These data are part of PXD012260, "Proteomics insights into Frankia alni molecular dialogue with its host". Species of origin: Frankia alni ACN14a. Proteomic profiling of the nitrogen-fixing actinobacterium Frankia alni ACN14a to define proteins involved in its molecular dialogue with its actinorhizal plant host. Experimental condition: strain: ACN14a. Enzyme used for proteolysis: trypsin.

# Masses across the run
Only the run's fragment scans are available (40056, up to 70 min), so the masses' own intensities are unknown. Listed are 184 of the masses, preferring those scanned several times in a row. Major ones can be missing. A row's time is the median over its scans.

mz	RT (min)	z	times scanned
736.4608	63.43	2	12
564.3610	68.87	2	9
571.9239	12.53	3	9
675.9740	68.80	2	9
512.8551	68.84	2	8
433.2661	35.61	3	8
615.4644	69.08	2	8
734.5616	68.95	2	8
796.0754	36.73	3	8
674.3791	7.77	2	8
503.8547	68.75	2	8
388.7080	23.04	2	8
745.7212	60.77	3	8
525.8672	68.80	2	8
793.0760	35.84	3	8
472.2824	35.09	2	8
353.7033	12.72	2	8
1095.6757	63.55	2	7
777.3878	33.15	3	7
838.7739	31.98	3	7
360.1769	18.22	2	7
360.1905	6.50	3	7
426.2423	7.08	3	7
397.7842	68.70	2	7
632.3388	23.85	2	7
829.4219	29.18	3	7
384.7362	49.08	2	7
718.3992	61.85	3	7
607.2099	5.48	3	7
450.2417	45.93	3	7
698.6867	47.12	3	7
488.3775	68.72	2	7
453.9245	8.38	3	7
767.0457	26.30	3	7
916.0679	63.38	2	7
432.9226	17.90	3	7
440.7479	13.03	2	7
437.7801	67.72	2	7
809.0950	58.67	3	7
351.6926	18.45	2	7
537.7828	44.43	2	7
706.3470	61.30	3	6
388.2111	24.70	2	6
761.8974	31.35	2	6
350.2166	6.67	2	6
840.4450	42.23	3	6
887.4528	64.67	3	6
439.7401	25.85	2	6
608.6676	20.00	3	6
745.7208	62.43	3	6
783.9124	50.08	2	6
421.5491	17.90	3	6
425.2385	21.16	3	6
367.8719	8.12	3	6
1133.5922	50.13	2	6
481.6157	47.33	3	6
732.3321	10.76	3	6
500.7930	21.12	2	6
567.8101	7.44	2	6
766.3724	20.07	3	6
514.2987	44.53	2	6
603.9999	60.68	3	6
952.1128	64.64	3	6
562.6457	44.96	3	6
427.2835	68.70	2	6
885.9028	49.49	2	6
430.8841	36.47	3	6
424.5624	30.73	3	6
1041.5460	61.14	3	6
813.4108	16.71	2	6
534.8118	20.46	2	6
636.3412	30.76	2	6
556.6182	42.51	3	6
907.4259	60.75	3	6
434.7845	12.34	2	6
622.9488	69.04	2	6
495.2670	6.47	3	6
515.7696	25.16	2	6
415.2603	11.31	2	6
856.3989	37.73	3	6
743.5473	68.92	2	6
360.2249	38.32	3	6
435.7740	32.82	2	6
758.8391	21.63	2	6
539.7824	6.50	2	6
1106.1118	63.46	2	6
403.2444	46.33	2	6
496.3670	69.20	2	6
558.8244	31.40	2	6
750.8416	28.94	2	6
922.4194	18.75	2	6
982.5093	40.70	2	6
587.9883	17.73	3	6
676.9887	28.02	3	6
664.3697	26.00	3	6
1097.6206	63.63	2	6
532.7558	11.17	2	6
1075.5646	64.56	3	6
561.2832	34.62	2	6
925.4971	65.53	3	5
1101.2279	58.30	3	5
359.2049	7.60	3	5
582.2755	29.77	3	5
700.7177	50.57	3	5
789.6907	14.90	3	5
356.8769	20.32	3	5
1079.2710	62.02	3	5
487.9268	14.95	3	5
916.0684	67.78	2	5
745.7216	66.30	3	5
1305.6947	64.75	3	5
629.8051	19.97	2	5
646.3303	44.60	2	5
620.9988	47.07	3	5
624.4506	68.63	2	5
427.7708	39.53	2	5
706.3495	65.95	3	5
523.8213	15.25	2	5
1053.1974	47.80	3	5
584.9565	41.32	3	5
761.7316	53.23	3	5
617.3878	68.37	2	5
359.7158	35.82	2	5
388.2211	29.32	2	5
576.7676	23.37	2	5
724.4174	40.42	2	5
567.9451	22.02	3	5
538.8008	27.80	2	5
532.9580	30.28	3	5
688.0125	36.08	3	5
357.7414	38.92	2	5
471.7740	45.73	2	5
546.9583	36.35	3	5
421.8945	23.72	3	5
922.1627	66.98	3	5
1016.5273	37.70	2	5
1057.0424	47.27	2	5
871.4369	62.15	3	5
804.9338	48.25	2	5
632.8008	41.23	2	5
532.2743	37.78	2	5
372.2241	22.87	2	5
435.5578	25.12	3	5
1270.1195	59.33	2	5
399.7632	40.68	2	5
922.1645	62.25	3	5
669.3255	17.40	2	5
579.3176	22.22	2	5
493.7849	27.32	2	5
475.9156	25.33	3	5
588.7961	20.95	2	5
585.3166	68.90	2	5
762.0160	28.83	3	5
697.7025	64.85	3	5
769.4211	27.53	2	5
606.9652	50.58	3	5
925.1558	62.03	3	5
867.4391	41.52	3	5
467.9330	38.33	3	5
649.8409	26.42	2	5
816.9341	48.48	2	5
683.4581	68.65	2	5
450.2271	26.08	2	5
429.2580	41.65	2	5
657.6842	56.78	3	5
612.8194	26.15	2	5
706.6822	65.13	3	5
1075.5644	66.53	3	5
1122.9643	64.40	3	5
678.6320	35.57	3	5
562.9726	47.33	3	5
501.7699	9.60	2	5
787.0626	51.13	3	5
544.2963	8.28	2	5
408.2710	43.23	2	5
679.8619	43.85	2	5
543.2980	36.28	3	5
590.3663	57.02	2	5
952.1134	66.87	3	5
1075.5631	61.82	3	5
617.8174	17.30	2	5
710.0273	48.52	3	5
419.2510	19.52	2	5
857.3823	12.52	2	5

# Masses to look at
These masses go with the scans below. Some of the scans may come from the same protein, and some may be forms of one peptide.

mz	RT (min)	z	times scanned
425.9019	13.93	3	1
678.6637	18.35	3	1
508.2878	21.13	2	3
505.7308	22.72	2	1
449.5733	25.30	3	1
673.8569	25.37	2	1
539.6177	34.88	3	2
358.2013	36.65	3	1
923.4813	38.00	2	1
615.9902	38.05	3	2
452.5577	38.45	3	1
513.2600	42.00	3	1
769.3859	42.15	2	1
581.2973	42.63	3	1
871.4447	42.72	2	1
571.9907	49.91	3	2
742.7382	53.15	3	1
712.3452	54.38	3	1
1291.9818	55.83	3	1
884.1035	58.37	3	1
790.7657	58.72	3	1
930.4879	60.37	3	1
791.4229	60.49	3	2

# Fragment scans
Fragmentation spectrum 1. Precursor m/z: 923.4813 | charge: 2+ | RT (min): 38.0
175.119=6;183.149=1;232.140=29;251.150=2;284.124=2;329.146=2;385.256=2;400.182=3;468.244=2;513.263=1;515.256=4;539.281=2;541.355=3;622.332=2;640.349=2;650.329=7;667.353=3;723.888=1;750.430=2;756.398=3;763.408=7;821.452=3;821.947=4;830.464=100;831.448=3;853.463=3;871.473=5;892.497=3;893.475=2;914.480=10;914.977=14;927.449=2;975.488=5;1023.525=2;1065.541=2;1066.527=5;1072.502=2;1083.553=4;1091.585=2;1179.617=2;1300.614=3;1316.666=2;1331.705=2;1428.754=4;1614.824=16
Identified fragments: y1 +R = 175.119, y2 +G = 232.140, y5 +PAD = 515.256, y8 +SLR = 871.473, y10 +PD = 1083.553, y12 2+ +HL = 667.353, y13 2+ +I = 723.888, b4 = 329.146, b5 +A = 400.182, b6 +I = 513.263, b7 +H = 650.329, b8 +L = 763.408, b10 +PD = 975.488, b13 +SLR = 1331.705, b14 +P = 1428.754, b16 +AD = 1614.824, y8-H2O = 853.463, y10-H2O = 1065.541, y10-NH3 = 1066.527, y11-NH3 = 1179.617, y12-NH3 = 1316.666, y16-H2O 2+ = 821.452, a7 = 622.332, precursor-H2O 2+ = 914.480, precursor-NH3 2+ = 914.977, int. IH = 251.150, int. PAD = 284.124, y16-H2O 2+ M+1 = 821.947
Matches:
#1 ADAAAIHLPDSLRPADGR, probability 0.99

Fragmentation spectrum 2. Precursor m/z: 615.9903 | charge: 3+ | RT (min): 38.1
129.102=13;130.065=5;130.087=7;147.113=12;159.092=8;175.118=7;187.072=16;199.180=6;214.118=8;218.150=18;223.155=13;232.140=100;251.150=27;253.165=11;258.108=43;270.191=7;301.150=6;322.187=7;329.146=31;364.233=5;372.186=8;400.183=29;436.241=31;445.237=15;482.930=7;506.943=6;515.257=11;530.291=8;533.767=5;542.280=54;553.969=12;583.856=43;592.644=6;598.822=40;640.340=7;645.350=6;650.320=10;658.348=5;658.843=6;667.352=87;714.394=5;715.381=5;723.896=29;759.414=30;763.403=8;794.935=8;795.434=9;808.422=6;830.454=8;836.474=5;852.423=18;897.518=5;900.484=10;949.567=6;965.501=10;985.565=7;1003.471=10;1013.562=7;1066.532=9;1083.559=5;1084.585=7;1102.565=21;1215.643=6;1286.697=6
Same neutral mass as scan 1, in a different charge state and at about the same time. Recurring here: that scan's b7, b8, y1, y2, y5, y10, y12 2+ and y13 2+.
Identified fragments: y1 +R = 175.118, y2 +G = 232.140, y5 +PAD = 515.257, y8 2+ +SLR = 436.241, y10 +PD = 1083.559, y10 2+ = 542.280, y11 2+ +L = 598.822, y12 2+ +H = 667.352, y13 2+ +I = 723.896, y14 2+ +A = 759.414, y15 2+ +A = 794.935, y15 3+ = 530.291, y16 2+ +A = 830.454, y16 3+ = 553.969, b2 +AD = 187.072, b3 +A = 258.108, b4 +A = 329.146, b5 +A = 400.183, b7 +IH = 650.320, b8 +L = 763.403, y10-NH3 = 1066.532, y10-NH3 2+ = 533.767, y12-H2O 2+ = 658.348, y12-NH3 2+ = 658.843, y13-NH3 2+ = 715.381, a4 = 301.150, a5 = 372.186, int. AAA = 214.118, int. IH-CO = 223.155, int. IH = 251.150, int. LR = 270.191, int. AIH = 322.187, int. IHL = 364.233, y15 2+ M+1 = 795.434
Matches:
#1 ADAAAIHLPDSLRPADGR, probability 0.99

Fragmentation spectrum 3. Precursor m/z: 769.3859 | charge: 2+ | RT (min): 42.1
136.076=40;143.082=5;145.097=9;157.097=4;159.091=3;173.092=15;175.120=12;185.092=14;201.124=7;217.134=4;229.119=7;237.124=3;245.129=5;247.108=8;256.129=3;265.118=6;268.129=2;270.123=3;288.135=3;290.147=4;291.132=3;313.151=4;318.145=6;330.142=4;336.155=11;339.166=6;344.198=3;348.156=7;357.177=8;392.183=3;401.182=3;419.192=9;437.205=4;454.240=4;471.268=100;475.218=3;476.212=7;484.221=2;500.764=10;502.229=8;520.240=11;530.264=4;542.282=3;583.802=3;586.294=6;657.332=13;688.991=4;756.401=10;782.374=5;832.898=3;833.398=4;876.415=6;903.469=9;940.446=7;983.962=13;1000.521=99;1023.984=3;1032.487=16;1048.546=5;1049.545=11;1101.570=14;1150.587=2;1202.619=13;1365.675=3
Identified fragments: y1 +R = 175.120, y4 +PAQ = 471.268, y5 +D = 586.294, y6 +A = 657.332, y7 +V = 756.401, y8 +F = 903.469, y9 +P = 1000.521, y9 2+ = 500.764, y10 +T = 1101.570, y11 +T = 1202.619, y12 +Y = 1365.675, b2 +TA = 173.092, b3 +Y = 336.155, b4 +T = 437.205, b7 +TPF = 782.374, y4-NH3 = 454.240, y10-H2O 2+ = 542.282, b3-H2O = 318.145, b4-H2O = 419.192, b5-H2O = 520.240, a2 = 145.097, int. PF-CO = 217.134, int. YT-CO = 237.124, int. PF = 245.129, int. YT-H2O = 247.108, int. YT = 265.118, int. PFV = 344.198, int. PFVAD = 530.264, imm Y = 136.076
Matches:
#1 TAYTTPFVADPAQR, probability 0.99

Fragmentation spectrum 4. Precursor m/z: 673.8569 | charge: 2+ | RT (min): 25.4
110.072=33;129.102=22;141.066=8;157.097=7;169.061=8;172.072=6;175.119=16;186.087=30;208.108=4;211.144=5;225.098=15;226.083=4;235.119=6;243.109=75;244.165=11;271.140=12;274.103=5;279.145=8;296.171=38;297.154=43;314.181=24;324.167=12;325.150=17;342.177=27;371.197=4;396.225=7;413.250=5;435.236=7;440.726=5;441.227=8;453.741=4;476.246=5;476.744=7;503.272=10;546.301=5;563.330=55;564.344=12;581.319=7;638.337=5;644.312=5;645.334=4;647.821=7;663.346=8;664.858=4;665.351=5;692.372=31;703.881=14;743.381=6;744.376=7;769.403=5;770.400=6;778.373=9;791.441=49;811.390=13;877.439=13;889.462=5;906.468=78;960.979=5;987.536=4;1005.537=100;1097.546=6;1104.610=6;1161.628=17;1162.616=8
Identified fragments: y4 = 563.330, y5 +E = 692.372, y6 +V = 791.441, y6 2+ = 396.225, y7 +D = 906.468, y7 2+ = 453.741, y8 +V = 1005.537, y8 2+ = 503.272, y9 +V = 1104.610, y10 +G = 1161.628, y10 2+ = 581.319, y11 2+ +N = 638.337, b2 +AN = 186.087, b3 +G = 243.109, b4 +V = 342.177, y1-H2O = 129.102, y4-NH3 = 546.301, b2-NH3 = 169.061, b3-H2O = 225.098, b3-NH3 = 226.083, b4-H2O = 324.167, b4-NH3 = 325.150, a4 = 314.181, precursor-H2O 2+ = 664.858, int. GV = 157.097, int. NG = 172.072, int. NGV = 271.140
Matches:
#1 ANGVVDVEPYRK, probability 0.99

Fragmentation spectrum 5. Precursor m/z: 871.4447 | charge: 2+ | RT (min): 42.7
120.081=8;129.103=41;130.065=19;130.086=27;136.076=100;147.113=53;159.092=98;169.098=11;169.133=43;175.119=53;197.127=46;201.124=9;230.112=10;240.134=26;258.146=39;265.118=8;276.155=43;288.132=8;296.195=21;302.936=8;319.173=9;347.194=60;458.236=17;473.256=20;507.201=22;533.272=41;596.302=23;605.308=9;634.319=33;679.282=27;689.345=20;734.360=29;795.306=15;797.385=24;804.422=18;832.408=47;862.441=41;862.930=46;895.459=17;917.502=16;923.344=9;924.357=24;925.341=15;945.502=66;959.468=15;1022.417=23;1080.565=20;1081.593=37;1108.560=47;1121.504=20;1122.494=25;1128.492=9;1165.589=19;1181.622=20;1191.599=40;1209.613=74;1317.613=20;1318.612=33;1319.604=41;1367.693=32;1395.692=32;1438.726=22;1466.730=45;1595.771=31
Identified fragments: y1 +K = 147.113, y2 +E = 276.155, y3 +A = 347.194, y4 +W = 533.272, y5 +T = 634.319, y6 +Y = 797.385, b4 = 458.236, b9 = 945.502, b9 2+ = 473.256, b10 +Y = 1108.560, b11 +T = 1209.613, b11 2+ = 605.308, b12 +W = 1395.692, b13 +A = 1466.730, b14 +E = 1595.771, y1-H2O = 129.103, y1-NH3 = 130.086, y2-H2O = 258.146, y13-NH3 2+ = 734.360, b11-H2O = 1191.599, b11-H2O 2+ = 596.302, b12-H2O 2+ = 689.345, a9 = 917.502, a10 = 1080.565, a11 = 1181.622, a12 = 1367.693, a13 = 1438.726, precursor-H2O 2+ = 862.441, precursor-NH3 2+ = 862.930, int. SI = 201.124, int. YT = 265.118, int. TW = 288.132, imm Y = 136.076, imm W = 159.092
Matches:
#1 RTAESSSILYTWAEK, probability 0.99
Further peaks fit a co-eluting peptide: SGQAAAGEGAAGEAYPVVVEDTAGC(cam)DR (3+), giving y1 = 175.119, y4 = 507.201, y6 = 679.282, y9 = 1022.417, b14 = 1128.492, y12 = 1317.613

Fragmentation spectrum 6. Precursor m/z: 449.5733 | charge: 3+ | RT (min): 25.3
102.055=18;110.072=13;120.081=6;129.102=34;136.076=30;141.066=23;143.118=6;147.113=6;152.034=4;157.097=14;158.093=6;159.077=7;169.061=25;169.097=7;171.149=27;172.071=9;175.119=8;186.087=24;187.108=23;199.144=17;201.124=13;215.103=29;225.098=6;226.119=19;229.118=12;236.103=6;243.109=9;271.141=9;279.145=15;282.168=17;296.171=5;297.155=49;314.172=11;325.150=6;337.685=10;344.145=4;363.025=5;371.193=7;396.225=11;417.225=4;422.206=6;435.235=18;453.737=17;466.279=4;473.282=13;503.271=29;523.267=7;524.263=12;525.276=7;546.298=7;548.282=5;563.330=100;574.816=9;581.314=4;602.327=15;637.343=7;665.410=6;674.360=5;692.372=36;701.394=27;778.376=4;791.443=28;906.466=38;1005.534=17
The same neutral mass as scan 4, at another charge and at about the same time. Recurring here: that scan's y5, y6, y6 2+, y7, y7 2+, y8, y8 2+ and y10 2+.
Identified fragments: y1 +K = 147.113, y3 +YR = 466.279, y4 +P = 563.330, y4 2+ = 282.168, y5 +E = 692.372, y6 +V = 791.443, y6 2+ = 396.225, y7 +D = 906.466, y7 2+ = 453.737, y8 +V = 1005.534, y8 2+ = 503.271, y10 2+ +GV = 581.314, b2 +AN = 186.087, b3 +G = 243.109, y1-H2O = 129.102, y4-NH3 = 546.298, y5-H2O = 674.360, y5-H2O 2+ = 337.685, b2-NH3 = 169.061, b3-H2O = 225.098, b4-NH3 = 325.150, a2 = 158.093, int. GV = 157.097, int. VV-CO = 171.149, int. NG = 172.071, int. VD-CO = 187.108, int. VV = 199.144, int. VE-CO = 201.124, int. VD = 215.103, int. VE = 229.118, int. NGV = 271.141, int. VVD = 314.172, int. DVE = 344.145, int. GVVD = 371.193, int. PYR = 417.225, imm E = 102.055, imm Y = 136.076
Matches:
#1 ANGVVDVEPYRK, probability 0.99

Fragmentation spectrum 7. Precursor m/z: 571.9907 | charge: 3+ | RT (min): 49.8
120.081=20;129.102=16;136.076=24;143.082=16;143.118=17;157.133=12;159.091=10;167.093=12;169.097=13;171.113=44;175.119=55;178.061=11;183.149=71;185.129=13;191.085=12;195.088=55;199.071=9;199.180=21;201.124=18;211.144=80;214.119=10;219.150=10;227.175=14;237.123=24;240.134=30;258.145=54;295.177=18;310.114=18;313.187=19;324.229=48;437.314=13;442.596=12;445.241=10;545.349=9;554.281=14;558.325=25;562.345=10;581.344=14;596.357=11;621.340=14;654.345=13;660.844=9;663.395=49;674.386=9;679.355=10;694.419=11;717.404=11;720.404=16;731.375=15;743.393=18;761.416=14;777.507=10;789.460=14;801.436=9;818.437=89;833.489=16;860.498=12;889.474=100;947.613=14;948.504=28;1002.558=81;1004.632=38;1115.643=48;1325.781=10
Identified fragments: y1 +R = 175.119, y5 = 674.386, y6 +S = 761.416, y7 +G = 818.437, y8 +A = 889.474, y8 2+ = 445.241, y9 +L = 1002.558, y10 +I = 1115.643, y10 2+ = 558.325, y12 +PI = 1325.781, y12 2+ = 663.395, b2 +LG = 171.113, b3 +S = 258.145, y13-NH3 2+ = 720.404, b3-H2O = 240.134, a2 = 143.118, int. LA-CO = 157.133, int. PI-CO = 183.149, int. LA = 185.129, int. II-CO = 199.180, int. PI = 211.144, int. II = 227.175, int. PII = 324.229, int. PIIL = 437.314
Matches:
#1 LGSMPIILAGSEELKR, probability 0.99

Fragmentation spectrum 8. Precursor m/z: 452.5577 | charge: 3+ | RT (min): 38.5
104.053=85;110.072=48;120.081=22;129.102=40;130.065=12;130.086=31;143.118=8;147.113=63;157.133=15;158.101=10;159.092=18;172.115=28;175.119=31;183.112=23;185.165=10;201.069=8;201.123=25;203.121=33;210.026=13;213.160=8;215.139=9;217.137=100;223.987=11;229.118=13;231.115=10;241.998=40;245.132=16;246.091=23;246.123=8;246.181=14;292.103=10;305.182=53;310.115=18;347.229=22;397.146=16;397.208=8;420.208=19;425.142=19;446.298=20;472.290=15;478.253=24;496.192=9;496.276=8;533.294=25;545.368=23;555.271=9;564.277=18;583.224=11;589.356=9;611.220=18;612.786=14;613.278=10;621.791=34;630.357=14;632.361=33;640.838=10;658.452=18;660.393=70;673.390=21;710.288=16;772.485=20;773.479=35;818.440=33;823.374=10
Identified fragments: y1 +K = 147.113, y3 +GT = 305.182, y4 +D = 420.208, y5 +L = 533.294, y6 +V = 632.361, y7 +W = 818.440, y8 2+ +H = 478.253, y10 2+ +GD = 564.277, y11 2+ +D = 621.791, b2 +LD = 229.118, b7 = 823.374, y1-H2O = 129.102, y1-NH3 = 130.086, y10-H2O 2+ = 555.271, y11-H2O 2+ = 612.786, y11-NH3 2+ = 613.278, a2 = 201.123, int. GDH = 310.115, int. DGDH = 425.142, int. GDHW = 496.192, imm H = 110.072, imm W = 159.092
Matches:
#1 LDGDHWVLDGTK, probability 0.99

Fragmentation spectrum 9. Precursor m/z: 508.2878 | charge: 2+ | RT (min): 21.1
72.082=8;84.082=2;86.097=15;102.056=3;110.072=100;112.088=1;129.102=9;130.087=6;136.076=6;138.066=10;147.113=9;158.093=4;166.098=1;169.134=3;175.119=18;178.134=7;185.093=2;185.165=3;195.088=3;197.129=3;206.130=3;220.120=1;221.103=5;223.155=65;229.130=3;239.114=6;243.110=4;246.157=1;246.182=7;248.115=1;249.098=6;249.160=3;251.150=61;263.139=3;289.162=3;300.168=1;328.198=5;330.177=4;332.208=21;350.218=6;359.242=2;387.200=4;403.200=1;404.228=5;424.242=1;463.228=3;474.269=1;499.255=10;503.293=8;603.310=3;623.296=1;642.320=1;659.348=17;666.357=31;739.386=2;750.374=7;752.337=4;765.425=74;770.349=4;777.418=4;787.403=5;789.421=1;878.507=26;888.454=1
Identified fragments: y1 +R = 175.119, y2 +A = 246.157, y4 +SA = 404.228, y5 +V = 503.293, y6 +Y = 666.357, y7 +V = 765.425, y8 +L = 878.507, b2 +HL = 251.150, b3 +V = 350.218, y1-NH3 = 158.093, y2-NH3 = 229.130, y3-NH3 = 300.168, y4-NH3 = 387.200, b3-H2O = 332.208, a2 = 223.155, int. VY = 263.139, imm V = 72.082, imm L/I = 86.097, imm H = 110.072, imm R-NH3 = 112.088, imm Y = 136.076
Matches:
#1 HLVYVSAAR, probability 0.99

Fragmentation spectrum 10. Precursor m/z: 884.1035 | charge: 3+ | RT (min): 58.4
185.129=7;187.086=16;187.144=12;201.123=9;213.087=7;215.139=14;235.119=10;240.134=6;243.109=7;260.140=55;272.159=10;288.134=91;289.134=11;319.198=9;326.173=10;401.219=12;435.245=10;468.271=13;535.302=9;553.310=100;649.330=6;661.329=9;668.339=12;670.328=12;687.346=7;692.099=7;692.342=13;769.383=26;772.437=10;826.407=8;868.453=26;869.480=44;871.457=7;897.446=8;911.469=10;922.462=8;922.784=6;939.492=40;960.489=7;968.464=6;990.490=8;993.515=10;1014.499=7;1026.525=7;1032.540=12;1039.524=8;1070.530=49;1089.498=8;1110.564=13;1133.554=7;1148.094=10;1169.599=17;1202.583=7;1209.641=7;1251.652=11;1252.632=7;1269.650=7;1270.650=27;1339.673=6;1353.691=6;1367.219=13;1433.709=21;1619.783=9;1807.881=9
Identified fragments: y3 +ATK = 319.198, y5 +PH = 553.310, y6 +D = 668.339, y7 +T = 769.383, y8 +V = 868.453, y9 +A = 939.492, y10 +M = 1070.530, y11 +V = 1169.599, y12 +T = 1270.650, y13 +Y = 1433.709, y14 +W = 1619.783, y16 +ST = 1807.881, b2 +TW = 288.134, b3 +I = 401.219, b6 +TNA = 687.346, y5-H2O = 535.302, y9-NH3 = 922.462, y12-H2O = 1252.632, b8-NH3 = 826.407, b10-NH3 = 1014.499, a2 = 260.140, int. IT-CO = 187.144, int. TV = 201.123, int. DP = 213.087, int. IT = 215.139, int. PH = 235.119, int. NAG = 243.109, int. AVT = 272.159
Matches:
#1 TWITNAGVSTWYTVMAVTDPHATK, probability 0.99

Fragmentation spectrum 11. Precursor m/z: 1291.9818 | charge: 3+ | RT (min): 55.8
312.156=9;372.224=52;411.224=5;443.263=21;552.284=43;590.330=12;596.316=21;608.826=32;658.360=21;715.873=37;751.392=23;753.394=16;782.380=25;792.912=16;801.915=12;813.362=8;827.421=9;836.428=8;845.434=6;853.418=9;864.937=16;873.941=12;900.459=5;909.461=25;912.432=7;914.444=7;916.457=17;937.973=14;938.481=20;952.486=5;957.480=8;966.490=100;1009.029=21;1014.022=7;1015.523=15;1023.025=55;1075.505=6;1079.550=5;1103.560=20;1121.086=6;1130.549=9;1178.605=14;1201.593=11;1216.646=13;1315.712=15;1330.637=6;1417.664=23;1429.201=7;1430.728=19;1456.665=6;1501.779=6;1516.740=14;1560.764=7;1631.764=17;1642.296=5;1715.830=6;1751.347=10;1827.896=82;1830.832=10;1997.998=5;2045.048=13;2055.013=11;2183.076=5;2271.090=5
Identified fragments: y3 +PQK = 372.224, y4 +A = 443.263, y5 +F = 590.330, y6 +Y = 753.394, y7 +Y = 916.457, y8 +V = 1015.523, y9 +D = 1130.549, y10 +A = 1201.593, y11 +E = 1330.637, y12 +S = 1417.664, y13 +V = 1516.740, y14 +D = 1631.764, y16 +PV = 1827.896, y16 2+ = 914.444, y18 +GL = 1997.998, y19 +G = 2055.013, y21 +GA = 2183.076, b6 = 596.316, b8 +AD = 782.380, b9 +A = 853.418, b11 +LH = 1103.560, b11 2+ = 552.284, b12 +L = 1216.646, b12 2+ = 608.826, b13 +V = 1315.712, b13 2+ = 658.360, b14 +D = 1430.728, b14 2+ = 715.873, b15 +A = 1501.779, b15 2+ = 751.392, b16 2+ +T = 801.915, b17 2+ +S = 845.434, b18 2+ +G = 873.941, b19 2+ +A = 909.461, b20 2+ +G = 937.973, b22 +GL = 2045.048, b22 2+ = 1023.025, b24 2+ +PV = 1121.086, b25 2+ +D = 1178.605, b30 2+ = 1429.201, y35-H2O 2+ = 1751.347, b16-H2O 2+ = 792.912, b17-H2O 2+ = 836.428, b18-H2O 2+ = 864.937, b19-H2O 2+ = 900.459, b21-H2O 2+ = 957.480, b22-H2O 2+ = 1014.022, int. PVD = 312.156, int. PVDV = 411.224, b20 2+ M+1 = 938.481
Matches:
#1 RPVGADADALHLVDATSGAGGLPVDVSEADVYYFAPQK at M+2, probability 0.99

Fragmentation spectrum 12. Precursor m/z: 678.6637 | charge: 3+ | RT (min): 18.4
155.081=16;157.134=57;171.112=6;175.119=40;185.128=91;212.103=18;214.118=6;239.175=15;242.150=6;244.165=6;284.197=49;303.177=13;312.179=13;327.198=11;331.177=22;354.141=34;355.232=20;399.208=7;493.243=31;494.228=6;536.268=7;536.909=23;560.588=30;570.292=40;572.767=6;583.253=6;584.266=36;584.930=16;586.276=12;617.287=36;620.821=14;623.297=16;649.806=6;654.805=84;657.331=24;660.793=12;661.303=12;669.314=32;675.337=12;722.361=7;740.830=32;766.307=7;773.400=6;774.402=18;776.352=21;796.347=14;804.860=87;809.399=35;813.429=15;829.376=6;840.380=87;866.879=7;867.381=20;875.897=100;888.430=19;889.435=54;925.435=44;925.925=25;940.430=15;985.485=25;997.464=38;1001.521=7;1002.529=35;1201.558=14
Identified fragments: y1 +R = 175.119, y3 +AG = 303.177, y7 = 657.331, y8 +R = 813.429, y10 +GD = 985.485, y10 2+ = 493.243, y12 2+ +AD = 586.276, y13 2+ +H = 654.805, y15 2+ +GD = 740.830, y16 2+ +A = 776.352, y17 2+ +G = 804.860, y18 2+ +A = 840.380, y19 2+ +A = 875.897, y19 3+ = 584.266, y20 2+ +V = 925.435, y20 3+ = 617.287, b2 +AL = 185.128, b3 +V = 284.197, b4 +A = 355.232, y17-NH3 2+ = 796.347, y19-NH3 2+ = 867.381, a2 = 157.134, int. VA = 171.112, int. VAA = 242.150
Matches:
#1 ALVAAGAGDHADGDRPGAEAGR, probability 0.99
Further peaks fit a co-eluting peptide: GPGFGMSVSHSHR (2+), giving b2 = 155.081, b3 = 212.103, y2 = 312.179, y3 = 399.208, y4 = 536.268, y5 = 623.297, y7 = 809.399, y9 = 997.464, y11 = 1201.558

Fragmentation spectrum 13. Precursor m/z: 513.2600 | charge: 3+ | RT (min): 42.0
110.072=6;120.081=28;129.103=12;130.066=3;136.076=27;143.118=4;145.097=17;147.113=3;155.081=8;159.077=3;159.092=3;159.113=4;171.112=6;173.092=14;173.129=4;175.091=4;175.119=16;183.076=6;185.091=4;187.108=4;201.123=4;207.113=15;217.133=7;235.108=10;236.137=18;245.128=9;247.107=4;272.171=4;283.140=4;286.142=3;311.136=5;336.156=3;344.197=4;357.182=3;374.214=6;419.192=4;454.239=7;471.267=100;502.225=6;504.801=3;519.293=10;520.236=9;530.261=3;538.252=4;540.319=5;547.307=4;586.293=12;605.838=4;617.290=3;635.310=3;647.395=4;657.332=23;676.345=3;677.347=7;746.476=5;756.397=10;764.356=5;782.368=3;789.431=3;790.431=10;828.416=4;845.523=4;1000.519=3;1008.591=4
Same neutral mass as scan 3, in a different charge state and at about the same time. Recurring here: scan 3's b3, b7, y1, y4, y5, y6, y7 and y9.
Identified fragments: y1 +R = 175.119, y3 +AQ = 374.214, y4 +P = 471.267, y4 2+ = 236.137, y5 +D = 586.293, y6 +A = 657.332, y7 +V = 756.397, y9 +PF = 1000.519, b2 +TA = 173.092, b3 +Y = 336.156, b5 +TT = 538.252, b6 +P = 635.310, b7 +F = 782.368, y3-NH3 = 357.182, y4-NH3 = 454.239, b2-H2O = 155.081, b4-H2O = 419.192, b5-H2O = 520.236, b6-H2O = 617.290, b7-H2O = 764.356, a2 = 145.097, int. VA-CO = 143.118, int. VA = 171.112, int. AY-CO = 207.113, int. PF-CO = 217.133, int. AY = 235.108, int. PF = 245.128, int. PFV = 344.197, int. PFVAD = 530.261, imm F = 120.081, imm Y = 136.076
Matches:
#1 TAYTTPFVADPAQR, probability 0.99

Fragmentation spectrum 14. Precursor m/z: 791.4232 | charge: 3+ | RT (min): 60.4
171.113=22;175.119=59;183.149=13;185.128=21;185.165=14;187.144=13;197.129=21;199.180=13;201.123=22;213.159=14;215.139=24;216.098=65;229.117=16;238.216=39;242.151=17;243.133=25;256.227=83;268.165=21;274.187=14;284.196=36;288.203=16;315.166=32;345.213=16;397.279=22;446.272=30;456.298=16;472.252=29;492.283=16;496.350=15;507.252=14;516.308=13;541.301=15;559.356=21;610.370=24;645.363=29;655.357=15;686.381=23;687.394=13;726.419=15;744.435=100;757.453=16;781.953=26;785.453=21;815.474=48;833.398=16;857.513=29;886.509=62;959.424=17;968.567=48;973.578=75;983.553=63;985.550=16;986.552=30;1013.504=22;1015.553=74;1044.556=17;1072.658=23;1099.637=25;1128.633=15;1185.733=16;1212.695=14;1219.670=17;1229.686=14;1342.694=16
Identified fragments: -
Matches: not identified
Some peaks fit a peptide that may have been co-isolated: TNVLDDDSVLATIEAAGQLGTLR (3+), giving y1 = 175.119, b2 = 216.098, y2 = 288.203, b3 = 315.166, y4 = 446.272, y5 = 559.356, y7 = 744.435, y8 = 815.474, y9 = 886.509, y10 = 1015.553, y11 = 1128.633, y12 = 1229.686

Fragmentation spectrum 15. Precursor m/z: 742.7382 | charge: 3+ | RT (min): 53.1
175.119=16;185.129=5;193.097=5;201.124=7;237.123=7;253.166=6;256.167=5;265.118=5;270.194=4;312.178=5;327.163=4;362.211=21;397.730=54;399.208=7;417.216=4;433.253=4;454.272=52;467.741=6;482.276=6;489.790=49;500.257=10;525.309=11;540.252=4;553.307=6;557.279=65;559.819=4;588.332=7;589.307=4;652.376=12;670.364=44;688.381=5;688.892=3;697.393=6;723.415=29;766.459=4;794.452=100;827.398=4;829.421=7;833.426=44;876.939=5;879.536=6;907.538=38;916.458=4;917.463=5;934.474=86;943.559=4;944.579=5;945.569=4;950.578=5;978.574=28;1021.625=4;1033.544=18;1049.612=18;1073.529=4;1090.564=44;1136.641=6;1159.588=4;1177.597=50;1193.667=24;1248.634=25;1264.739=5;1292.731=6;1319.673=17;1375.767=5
Identified fragments: y1 +R = 175.119, y2 +H = 312.178, y3 +S = 399.208, y4 +T = 500.257, y5 +G = 557.279, y6 +L = 670.364, y7 +Y = 833.426, y7 2+ = 417.216, y8 +T = 934.474, y8 2+ = 467.741, y9 +V = 1033.544, y10 +G = 1090.564, y11 +S = 1177.597, y11 2+ = 589.307, y12 +A = 1248.634, y13 +A = 1319.673, b2 +IR = 270.194, b4 +PD = 482.276, b5 +A = 553.307, b6 +V = 652.376, b7 +A = 723.415, b7 2+ = 362.211, b8 +A = 794.452, b8 2+ = 397.730, b9 +L = 907.538, b9 2+ = 454.272, b10 +A = 978.574, b10 2+ = 489.790, b11 +A = 1049.612, b11 2+ = 525.309, b12 +S = 1136.641, b13 +G = 1193.667, b14 +V = 1292.731, b15 2+ +T = 697.393, y5-NH3 = 540.252, y8-H2O = 916.458, y10-NH3 = 1073.529, y11-H2O = 1159.588, b2-NH3 = 253.166, b12-H2O 2+ = 559.819, b13-H2O 2+ = 588.332, b15-H2O = 1375.767, a8 = 766.459, a9 = 879.536, a10 = 950.578, a14 = 1264.739, int. AL = 185.129, int. VT = 201.124, int. TY-CO = 237.123, int. AAL = 256.167, int. TY = 265.118
Matches:
#1 IRPDAVAALAASGVTYLGTSHR, probability 0.99

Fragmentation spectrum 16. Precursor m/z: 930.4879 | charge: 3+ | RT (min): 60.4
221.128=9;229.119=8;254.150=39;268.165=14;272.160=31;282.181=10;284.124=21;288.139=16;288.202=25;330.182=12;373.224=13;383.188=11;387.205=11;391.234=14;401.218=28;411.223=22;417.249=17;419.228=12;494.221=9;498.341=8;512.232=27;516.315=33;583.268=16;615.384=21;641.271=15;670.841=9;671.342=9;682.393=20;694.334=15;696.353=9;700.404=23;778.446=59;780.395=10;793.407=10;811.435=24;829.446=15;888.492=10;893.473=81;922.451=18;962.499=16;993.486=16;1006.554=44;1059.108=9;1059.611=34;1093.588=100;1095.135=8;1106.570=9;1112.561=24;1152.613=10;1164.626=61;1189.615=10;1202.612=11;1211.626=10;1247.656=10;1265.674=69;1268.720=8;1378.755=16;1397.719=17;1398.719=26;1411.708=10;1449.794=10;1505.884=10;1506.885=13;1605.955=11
Identified fragments: y2 +RL = 288.202, y3 +E = 417.249, y4 +V = 516.315, y5 +V = 615.384, y6 +Y = 778.446, y7 +D = 893.473, y8 +I = 1006.554, y9 +S = 1093.588, y10 +A = 1164.626, y11 +T = 1265.674, y12 +L = 1378.755, y13 +A = 1449.794, b3 +VAT = 272.160, b4 +F = 419.228, b7 +PAI = 700.404, b8 +E = 829.446, b11 +PAD = 1112.561, b12 +V = 1211.626, b14 +EA = 1411.708, y11-H2O = 1247.656, b3-H2O = 254.150, b4-H2O = 401.218, b7-H2O = 682.393, b8-H2O = 811.435, a4 = 391.234, int. VE = 229.119, int. PAI = 282.181, int. PAD = 284.124, int. PAIE = 411.223, int. PADVE = 512.232, int. PADVEA = 583.268
Matches:
#1 VATFPAIEPADVEALTASIDYVVERL, probability 0.99

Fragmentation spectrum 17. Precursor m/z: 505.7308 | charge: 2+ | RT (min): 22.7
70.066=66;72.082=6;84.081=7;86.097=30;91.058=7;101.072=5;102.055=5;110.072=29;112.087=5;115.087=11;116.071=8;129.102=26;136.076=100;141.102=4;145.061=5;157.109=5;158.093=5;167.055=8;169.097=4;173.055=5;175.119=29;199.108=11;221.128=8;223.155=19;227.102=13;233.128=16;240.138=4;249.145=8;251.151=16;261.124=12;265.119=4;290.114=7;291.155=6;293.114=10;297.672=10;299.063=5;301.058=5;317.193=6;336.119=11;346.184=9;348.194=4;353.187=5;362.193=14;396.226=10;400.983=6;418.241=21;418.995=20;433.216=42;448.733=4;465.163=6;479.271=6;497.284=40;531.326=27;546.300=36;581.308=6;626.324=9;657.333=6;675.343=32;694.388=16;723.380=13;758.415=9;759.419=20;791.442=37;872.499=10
Identified fragments: y1 +R = 175.119, y3 +GN = 346.184, y4 +S = 433.216, y5 +I = 546.300, y6 +E = 675.343, b2 +DG = 173.055, b3 +Y = 336.119, b4 +E = 465.163, y1-H2O = 157.109, y1-NH3 = 158.093, y6-H2O = 657.333, a2 = 145.061, imm L/I = 86.097, imm E = 102.055, imm R-NH3 = 112.087, imm Y = 136.076
Matches:
#1 DGYEISGNR, probability 0.99

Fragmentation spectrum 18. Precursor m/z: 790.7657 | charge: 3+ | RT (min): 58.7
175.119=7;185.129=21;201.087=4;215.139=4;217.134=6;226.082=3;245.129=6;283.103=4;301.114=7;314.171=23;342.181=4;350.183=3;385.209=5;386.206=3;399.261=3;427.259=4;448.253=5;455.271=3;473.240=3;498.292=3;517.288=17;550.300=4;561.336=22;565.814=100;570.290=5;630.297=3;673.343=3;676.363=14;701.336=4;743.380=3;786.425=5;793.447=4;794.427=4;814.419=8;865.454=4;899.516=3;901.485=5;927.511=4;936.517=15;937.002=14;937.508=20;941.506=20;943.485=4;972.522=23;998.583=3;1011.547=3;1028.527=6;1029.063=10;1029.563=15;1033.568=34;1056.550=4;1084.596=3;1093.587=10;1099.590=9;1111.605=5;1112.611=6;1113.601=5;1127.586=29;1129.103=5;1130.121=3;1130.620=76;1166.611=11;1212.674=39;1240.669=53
Identified fragments: y1 +R = 175.119, y4 +TTA = 448.253, y5 +L = 561.336, y6 +D = 676.363, y8 +FL = 936.517, y9 +P = 1033.568, y9 2+ = 517.288, y10 +P = 1130.620, y10 2+ = 565.814, y13 2+ +RWI = 793.447, y15 2+ +TD = 901.485, y16 2+ +A = 937.002, y17 2+ +A = 972.522, y18 2+ +I = 1029.063, y19 2+ +E = 1093.587, y20 2+ +A = 1129.103, b2 +LA = 185.129, b3 +E = 314.171, b4 +I = 427.259, b5 +A = 498.292, b9 = 941.506, b10 +W = 1127.586, b11 +I = 1240.669, y10-H2O = 1112.611, y10-NH3 = 1113.601, a4 = 399.261, a10 = 1099.590, a11 = 1212.674, int. AE = 201.087, int. LT = 215.139, int. PF-CO = 217.134, int. PF = 245.129, int. PPF = 342.181, int. AEIA = 385.209, int. PFLD = 473.240, int. PPFLD = 570.290, y16 2+ M+1 = 937.508, y18 2+ M+1 = 1029.563
Matches:
#1 LAEIAATDRWIPPFLDLTTAR, probability 0.99

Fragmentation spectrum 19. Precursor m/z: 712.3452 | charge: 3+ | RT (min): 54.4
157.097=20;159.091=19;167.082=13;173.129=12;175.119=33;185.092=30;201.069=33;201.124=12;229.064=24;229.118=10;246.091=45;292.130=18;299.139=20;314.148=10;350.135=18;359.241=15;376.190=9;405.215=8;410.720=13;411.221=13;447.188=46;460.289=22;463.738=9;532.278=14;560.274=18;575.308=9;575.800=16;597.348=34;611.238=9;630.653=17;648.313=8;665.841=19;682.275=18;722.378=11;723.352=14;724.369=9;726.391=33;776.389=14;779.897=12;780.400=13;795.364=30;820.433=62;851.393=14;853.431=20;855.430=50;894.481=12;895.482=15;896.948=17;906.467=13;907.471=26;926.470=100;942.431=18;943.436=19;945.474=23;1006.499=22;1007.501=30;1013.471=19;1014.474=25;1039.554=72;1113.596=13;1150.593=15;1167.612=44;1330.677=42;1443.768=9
Identified fragments: y1 +R = 175.119, y3 +AL = 359.241, y4 +T = 460.289, y5 +H = 597.348, y6 +E = 726.391, y7 +E = 855.430, y8 +A = 926.470, y8 2+ = 463.738, y9 +L = 1039.554, y10 +Q = 1167.612, y11 +Y = 1330.677, y11 2+ = 665.841, y12 +L = 1443.768, y12 2+ = 722.378, y13 2+ +D = 779.897, y14 2+ +F = 853.431, y15 2+ +S = 896.948, y16 2+ +P = 945.474, y16 3+ = 630.653, b2 +MN = 246.091, y10-NH3 = 1150.593, y10-H2O 2+ = 575.308, y10-NH3 2+ = 575.800, b2-NH3 = 229.064, int. PS-CO = 157.097, int. PS-H2O = 167.082, int. PS = 185.092, int. DL-CO = 201.124, int. DL = 229.118, int. YQ = 292.130, int. SFD = 350.135, int. FDL = 376.190, int. LYQ = 405.215, int. PSFD = 447.188, int. PSFDL = 560.274, y13 2+ M+1 = 780.400
Matches:
#1 MNPSFDLYQLAEEHTALR, probability 0.99

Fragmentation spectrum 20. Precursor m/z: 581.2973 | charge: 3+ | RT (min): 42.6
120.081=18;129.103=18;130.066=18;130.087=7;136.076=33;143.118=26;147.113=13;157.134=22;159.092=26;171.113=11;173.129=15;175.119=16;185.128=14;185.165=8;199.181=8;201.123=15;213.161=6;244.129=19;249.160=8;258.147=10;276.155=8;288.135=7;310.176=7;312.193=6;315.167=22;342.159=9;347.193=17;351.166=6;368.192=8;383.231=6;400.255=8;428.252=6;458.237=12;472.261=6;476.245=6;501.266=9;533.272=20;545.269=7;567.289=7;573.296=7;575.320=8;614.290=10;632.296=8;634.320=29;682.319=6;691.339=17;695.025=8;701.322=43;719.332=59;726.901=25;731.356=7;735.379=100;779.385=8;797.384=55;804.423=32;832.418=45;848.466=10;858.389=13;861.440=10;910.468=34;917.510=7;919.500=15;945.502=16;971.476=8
Same neutral mass as scan 5, in a different charge state and at about the same time. The peaks in common include scan 5's b4, b9, y1, y2, y3, y4, y5 and y6.
Identified fragments: y1 +K = 147.113, y2 +E = 276.155, y3 +A = 347.193, y4 +W = 533.272, y5 +T = 634.320, y6 +Y = 797.384, y7 +L = 910.468, b4 = 458.237, b5 +S = 545.269, b6 +S = 632.296, b7 +S = 719.332, b8 +I = 832.418, b9 +L = 945.502, y1-H2O = 129.103, y1-NH3 = 130.087, y2-H2O = 258.147, b6-H2O = 614.290, b7-H2O = 701.322, b7-H2O 2+ = 351.166, a7 = 691.339, a8 = 804.423, a9 = 917.510, int. SI-CO = 173.129, int. SI = 201.123, int. TW = 288.135, imm Y = 136.076, imm W = 159.092
Matches:
#1 RTAESSSILYTWAEK, probability 0.99

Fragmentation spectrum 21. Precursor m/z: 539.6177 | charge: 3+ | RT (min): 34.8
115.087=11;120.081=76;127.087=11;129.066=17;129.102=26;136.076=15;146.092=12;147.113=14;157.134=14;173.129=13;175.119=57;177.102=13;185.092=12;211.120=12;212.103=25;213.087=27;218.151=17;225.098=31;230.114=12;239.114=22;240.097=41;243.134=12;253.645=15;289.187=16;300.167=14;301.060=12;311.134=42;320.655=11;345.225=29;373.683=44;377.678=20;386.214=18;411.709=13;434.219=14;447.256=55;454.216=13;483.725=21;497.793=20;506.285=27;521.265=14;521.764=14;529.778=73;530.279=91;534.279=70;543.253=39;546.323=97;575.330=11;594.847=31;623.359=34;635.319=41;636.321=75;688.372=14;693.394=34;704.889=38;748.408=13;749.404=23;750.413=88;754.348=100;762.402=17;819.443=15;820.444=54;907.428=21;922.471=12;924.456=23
Identified fragments: y1 +K = 147.113, y2 +A = 218.151, y3 +A = 289.187, y5 +SA = 447.256, y6 +V = 546.323, y7 +F = 693.394, y8 +G = 750.413, b5 = 543.253, b6 2+ +P = 320.655, b7 +N = 754.348, b7 2+ = 377.678, b8 2+ +L = 434.219, b9 +G = 924.456, y1-H2O = 129.102, b9-NH3 = 907.428, b9-NH3 2+ = 454.216, int. SAA-H2O = 212.103, int. SAA = 230.114, imm F = 120.081
Matches:
#1 AERGEPNLGFVSAAAK, probability 0.99

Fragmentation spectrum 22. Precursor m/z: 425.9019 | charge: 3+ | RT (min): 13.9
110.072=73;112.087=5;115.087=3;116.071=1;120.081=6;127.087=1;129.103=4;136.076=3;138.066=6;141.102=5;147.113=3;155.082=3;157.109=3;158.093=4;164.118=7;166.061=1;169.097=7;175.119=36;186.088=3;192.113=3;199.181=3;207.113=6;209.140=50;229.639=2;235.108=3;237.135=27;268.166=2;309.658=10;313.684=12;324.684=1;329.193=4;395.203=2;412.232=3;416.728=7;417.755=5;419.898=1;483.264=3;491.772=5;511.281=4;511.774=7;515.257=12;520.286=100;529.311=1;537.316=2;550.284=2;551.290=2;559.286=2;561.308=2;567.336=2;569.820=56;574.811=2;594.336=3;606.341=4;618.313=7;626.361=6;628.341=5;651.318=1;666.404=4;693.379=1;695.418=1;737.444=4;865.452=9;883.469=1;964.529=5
Identified fragments: y1 +R = 175.119, y4 +PQD = 515.257, y5 +L = 628.341, y8 2+ +PTR = 491.772, y9 2+ +G = 520.286, y10 2+ +V = 569.820, b2 +HV = 237.135, b6 2+ = 324.684, b10 2+ = 551.290, y1-H2O = 157.109, y1-NH3 = 158.093, y8-H2O = 964.529, y8-NH3 2+ = 483.264, y9-H2O 2+ = 511.281, y9-NH3 2+ = 511.774, y10-NH3 2+ = 561.308, a2 = 209.140, precursor-H2O 3+ = 419.898, int. GP-CO = 127.087, int. GP = 155.082, int. GPTR = 412.232, imm H = 110.072, imm R-NH3 = 112.087
Matches:
#1 HVGPTRLPQDR, probability 0.99

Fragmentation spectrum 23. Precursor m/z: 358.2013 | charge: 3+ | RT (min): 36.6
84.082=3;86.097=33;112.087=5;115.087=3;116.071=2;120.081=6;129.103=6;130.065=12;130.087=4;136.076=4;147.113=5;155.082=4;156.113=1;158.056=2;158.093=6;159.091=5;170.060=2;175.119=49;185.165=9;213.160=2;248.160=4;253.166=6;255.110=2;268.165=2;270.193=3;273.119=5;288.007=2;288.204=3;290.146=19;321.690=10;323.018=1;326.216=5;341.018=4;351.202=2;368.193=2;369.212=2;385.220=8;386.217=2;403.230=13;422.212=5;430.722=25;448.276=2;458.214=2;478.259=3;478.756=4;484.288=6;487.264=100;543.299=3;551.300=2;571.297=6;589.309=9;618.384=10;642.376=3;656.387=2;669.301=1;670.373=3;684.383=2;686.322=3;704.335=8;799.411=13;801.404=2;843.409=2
Identified fragments: y1 +R = 175.119, y2 +D = 290.146, y3 +L = 403.230, y4 +W = 589.309, y5 +D = 704.335, y6 2+ +R = 430.722, y7 2+ +L = 487.264, b2 +VL = 213.160, b4 +RD = 484.288, b5 +W = 670.373, y1-NH3 = 158.093, y2-NH3 = 273.119, y3-H2O = 385.220, y4-H2O = 571.297, y5-H2O = 686.322, y6-NH3 = 843.409, y6-NH3 2+ = 422.212, y7-H2O 2+ = 478.259, y7-NH3 2+ = 478.756, a2 = 185.165, a5 = 642.376, int. LR = 270.193, int. RDW = 458.214, imm L/I = 86.097, imm R-NH3 = 112.087, imm W = 159.091
Matches:
#1 VLRDWLDR, probability 0.99

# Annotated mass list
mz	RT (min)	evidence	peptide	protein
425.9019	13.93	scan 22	HVGPTRLPQDR	TIGR02453 family protein (Q0RPS5)
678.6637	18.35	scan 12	ALVAAGAGDHADGDRPGAEAGR	hemC
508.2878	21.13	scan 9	HLVYVSAAR	Probable acyl-CoA dehydrogenase fadE25 (Q0RPA1)
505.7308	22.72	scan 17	DGYEISGNR	TIGR02453 family protein (Q0RPS5)
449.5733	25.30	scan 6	ANGVVDVEPYRK	serC
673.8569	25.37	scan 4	ANGVVDVEPYRK	serC
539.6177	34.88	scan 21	AERGEPNLGFVSAAAK	Probable acyl-CoA dehydrogenase fadE25 (Q0RPA1)
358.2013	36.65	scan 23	VLRDWLDR	TIGR02453 family protein (Q0RPS5)
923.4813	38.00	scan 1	ADAAAIHLPDSLRPADGR	serC
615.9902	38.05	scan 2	ADAAAIHLPDSLRPADGR	serC
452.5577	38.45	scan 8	LDGDHWVLDGTK	Probable acyl-CoA dehydrogenase fadE25 (Q0RPA1)
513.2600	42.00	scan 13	TAYTTPFVADPAQR	serC
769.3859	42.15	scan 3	TAYTTPFVADPAQR	serC
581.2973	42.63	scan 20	RTAESSSILYTWAEK	serC
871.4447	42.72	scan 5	RTAESSSILYTWAEK	serC
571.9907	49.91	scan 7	LGSMPIILAGSEELKR	Probable acyl-CoA dehydrogenase fadE25 (Q0RPA1)
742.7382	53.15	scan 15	IRPDAVAALAASGVTYLGTSHR	serC
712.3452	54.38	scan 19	MNPSFDLYQLAEEHTALR	Probable acyl-CoA dehydrogenase fadE25 (Q0RPA1)
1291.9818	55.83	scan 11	RPVGADADALHLVDATSGAGGLPVDVSEADVYYFAPQK at M+2	serC
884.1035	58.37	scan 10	TWITNAGVSTWYTVMAVTDPHATK	Probable acyl-CoA dehydrogenase fadE25 (Q0RPA1)
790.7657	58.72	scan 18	LAEIAATDRWIPPFLDLTTAR	serC
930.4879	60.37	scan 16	VATFPAIEPADVEALTASIDYVVERL	serC
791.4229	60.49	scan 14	not assigned	-

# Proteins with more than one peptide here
- Scans 1, 2, 3, 4, 5, 6, 11, 13, 15, 16, 18 and 20: 8 peptides of Phosphoserine aminotransferase (serC, Q0RUF0). These scans cover residues 2-19, 27-48, 162-199, 220-240, 279-307, 330-341 and 349-374 of its 374 residues.
- Scans 7, 8, 9, 10, 19 and 21: 6 peptides of Probable acyl-CoA dehydrogenase fadE25 (FRAAL1982, Q0RPA1). These scans cover residues 1-18, 97-112, 147-182 and 303-327 of its 387 residues.
- Scans 17, 22 and 23: 3 peptides of TIGR02453 family protein (FRAAL1804, Q0RPS5). These scans cover residues 140-148 and 201-219 of its 221 residues.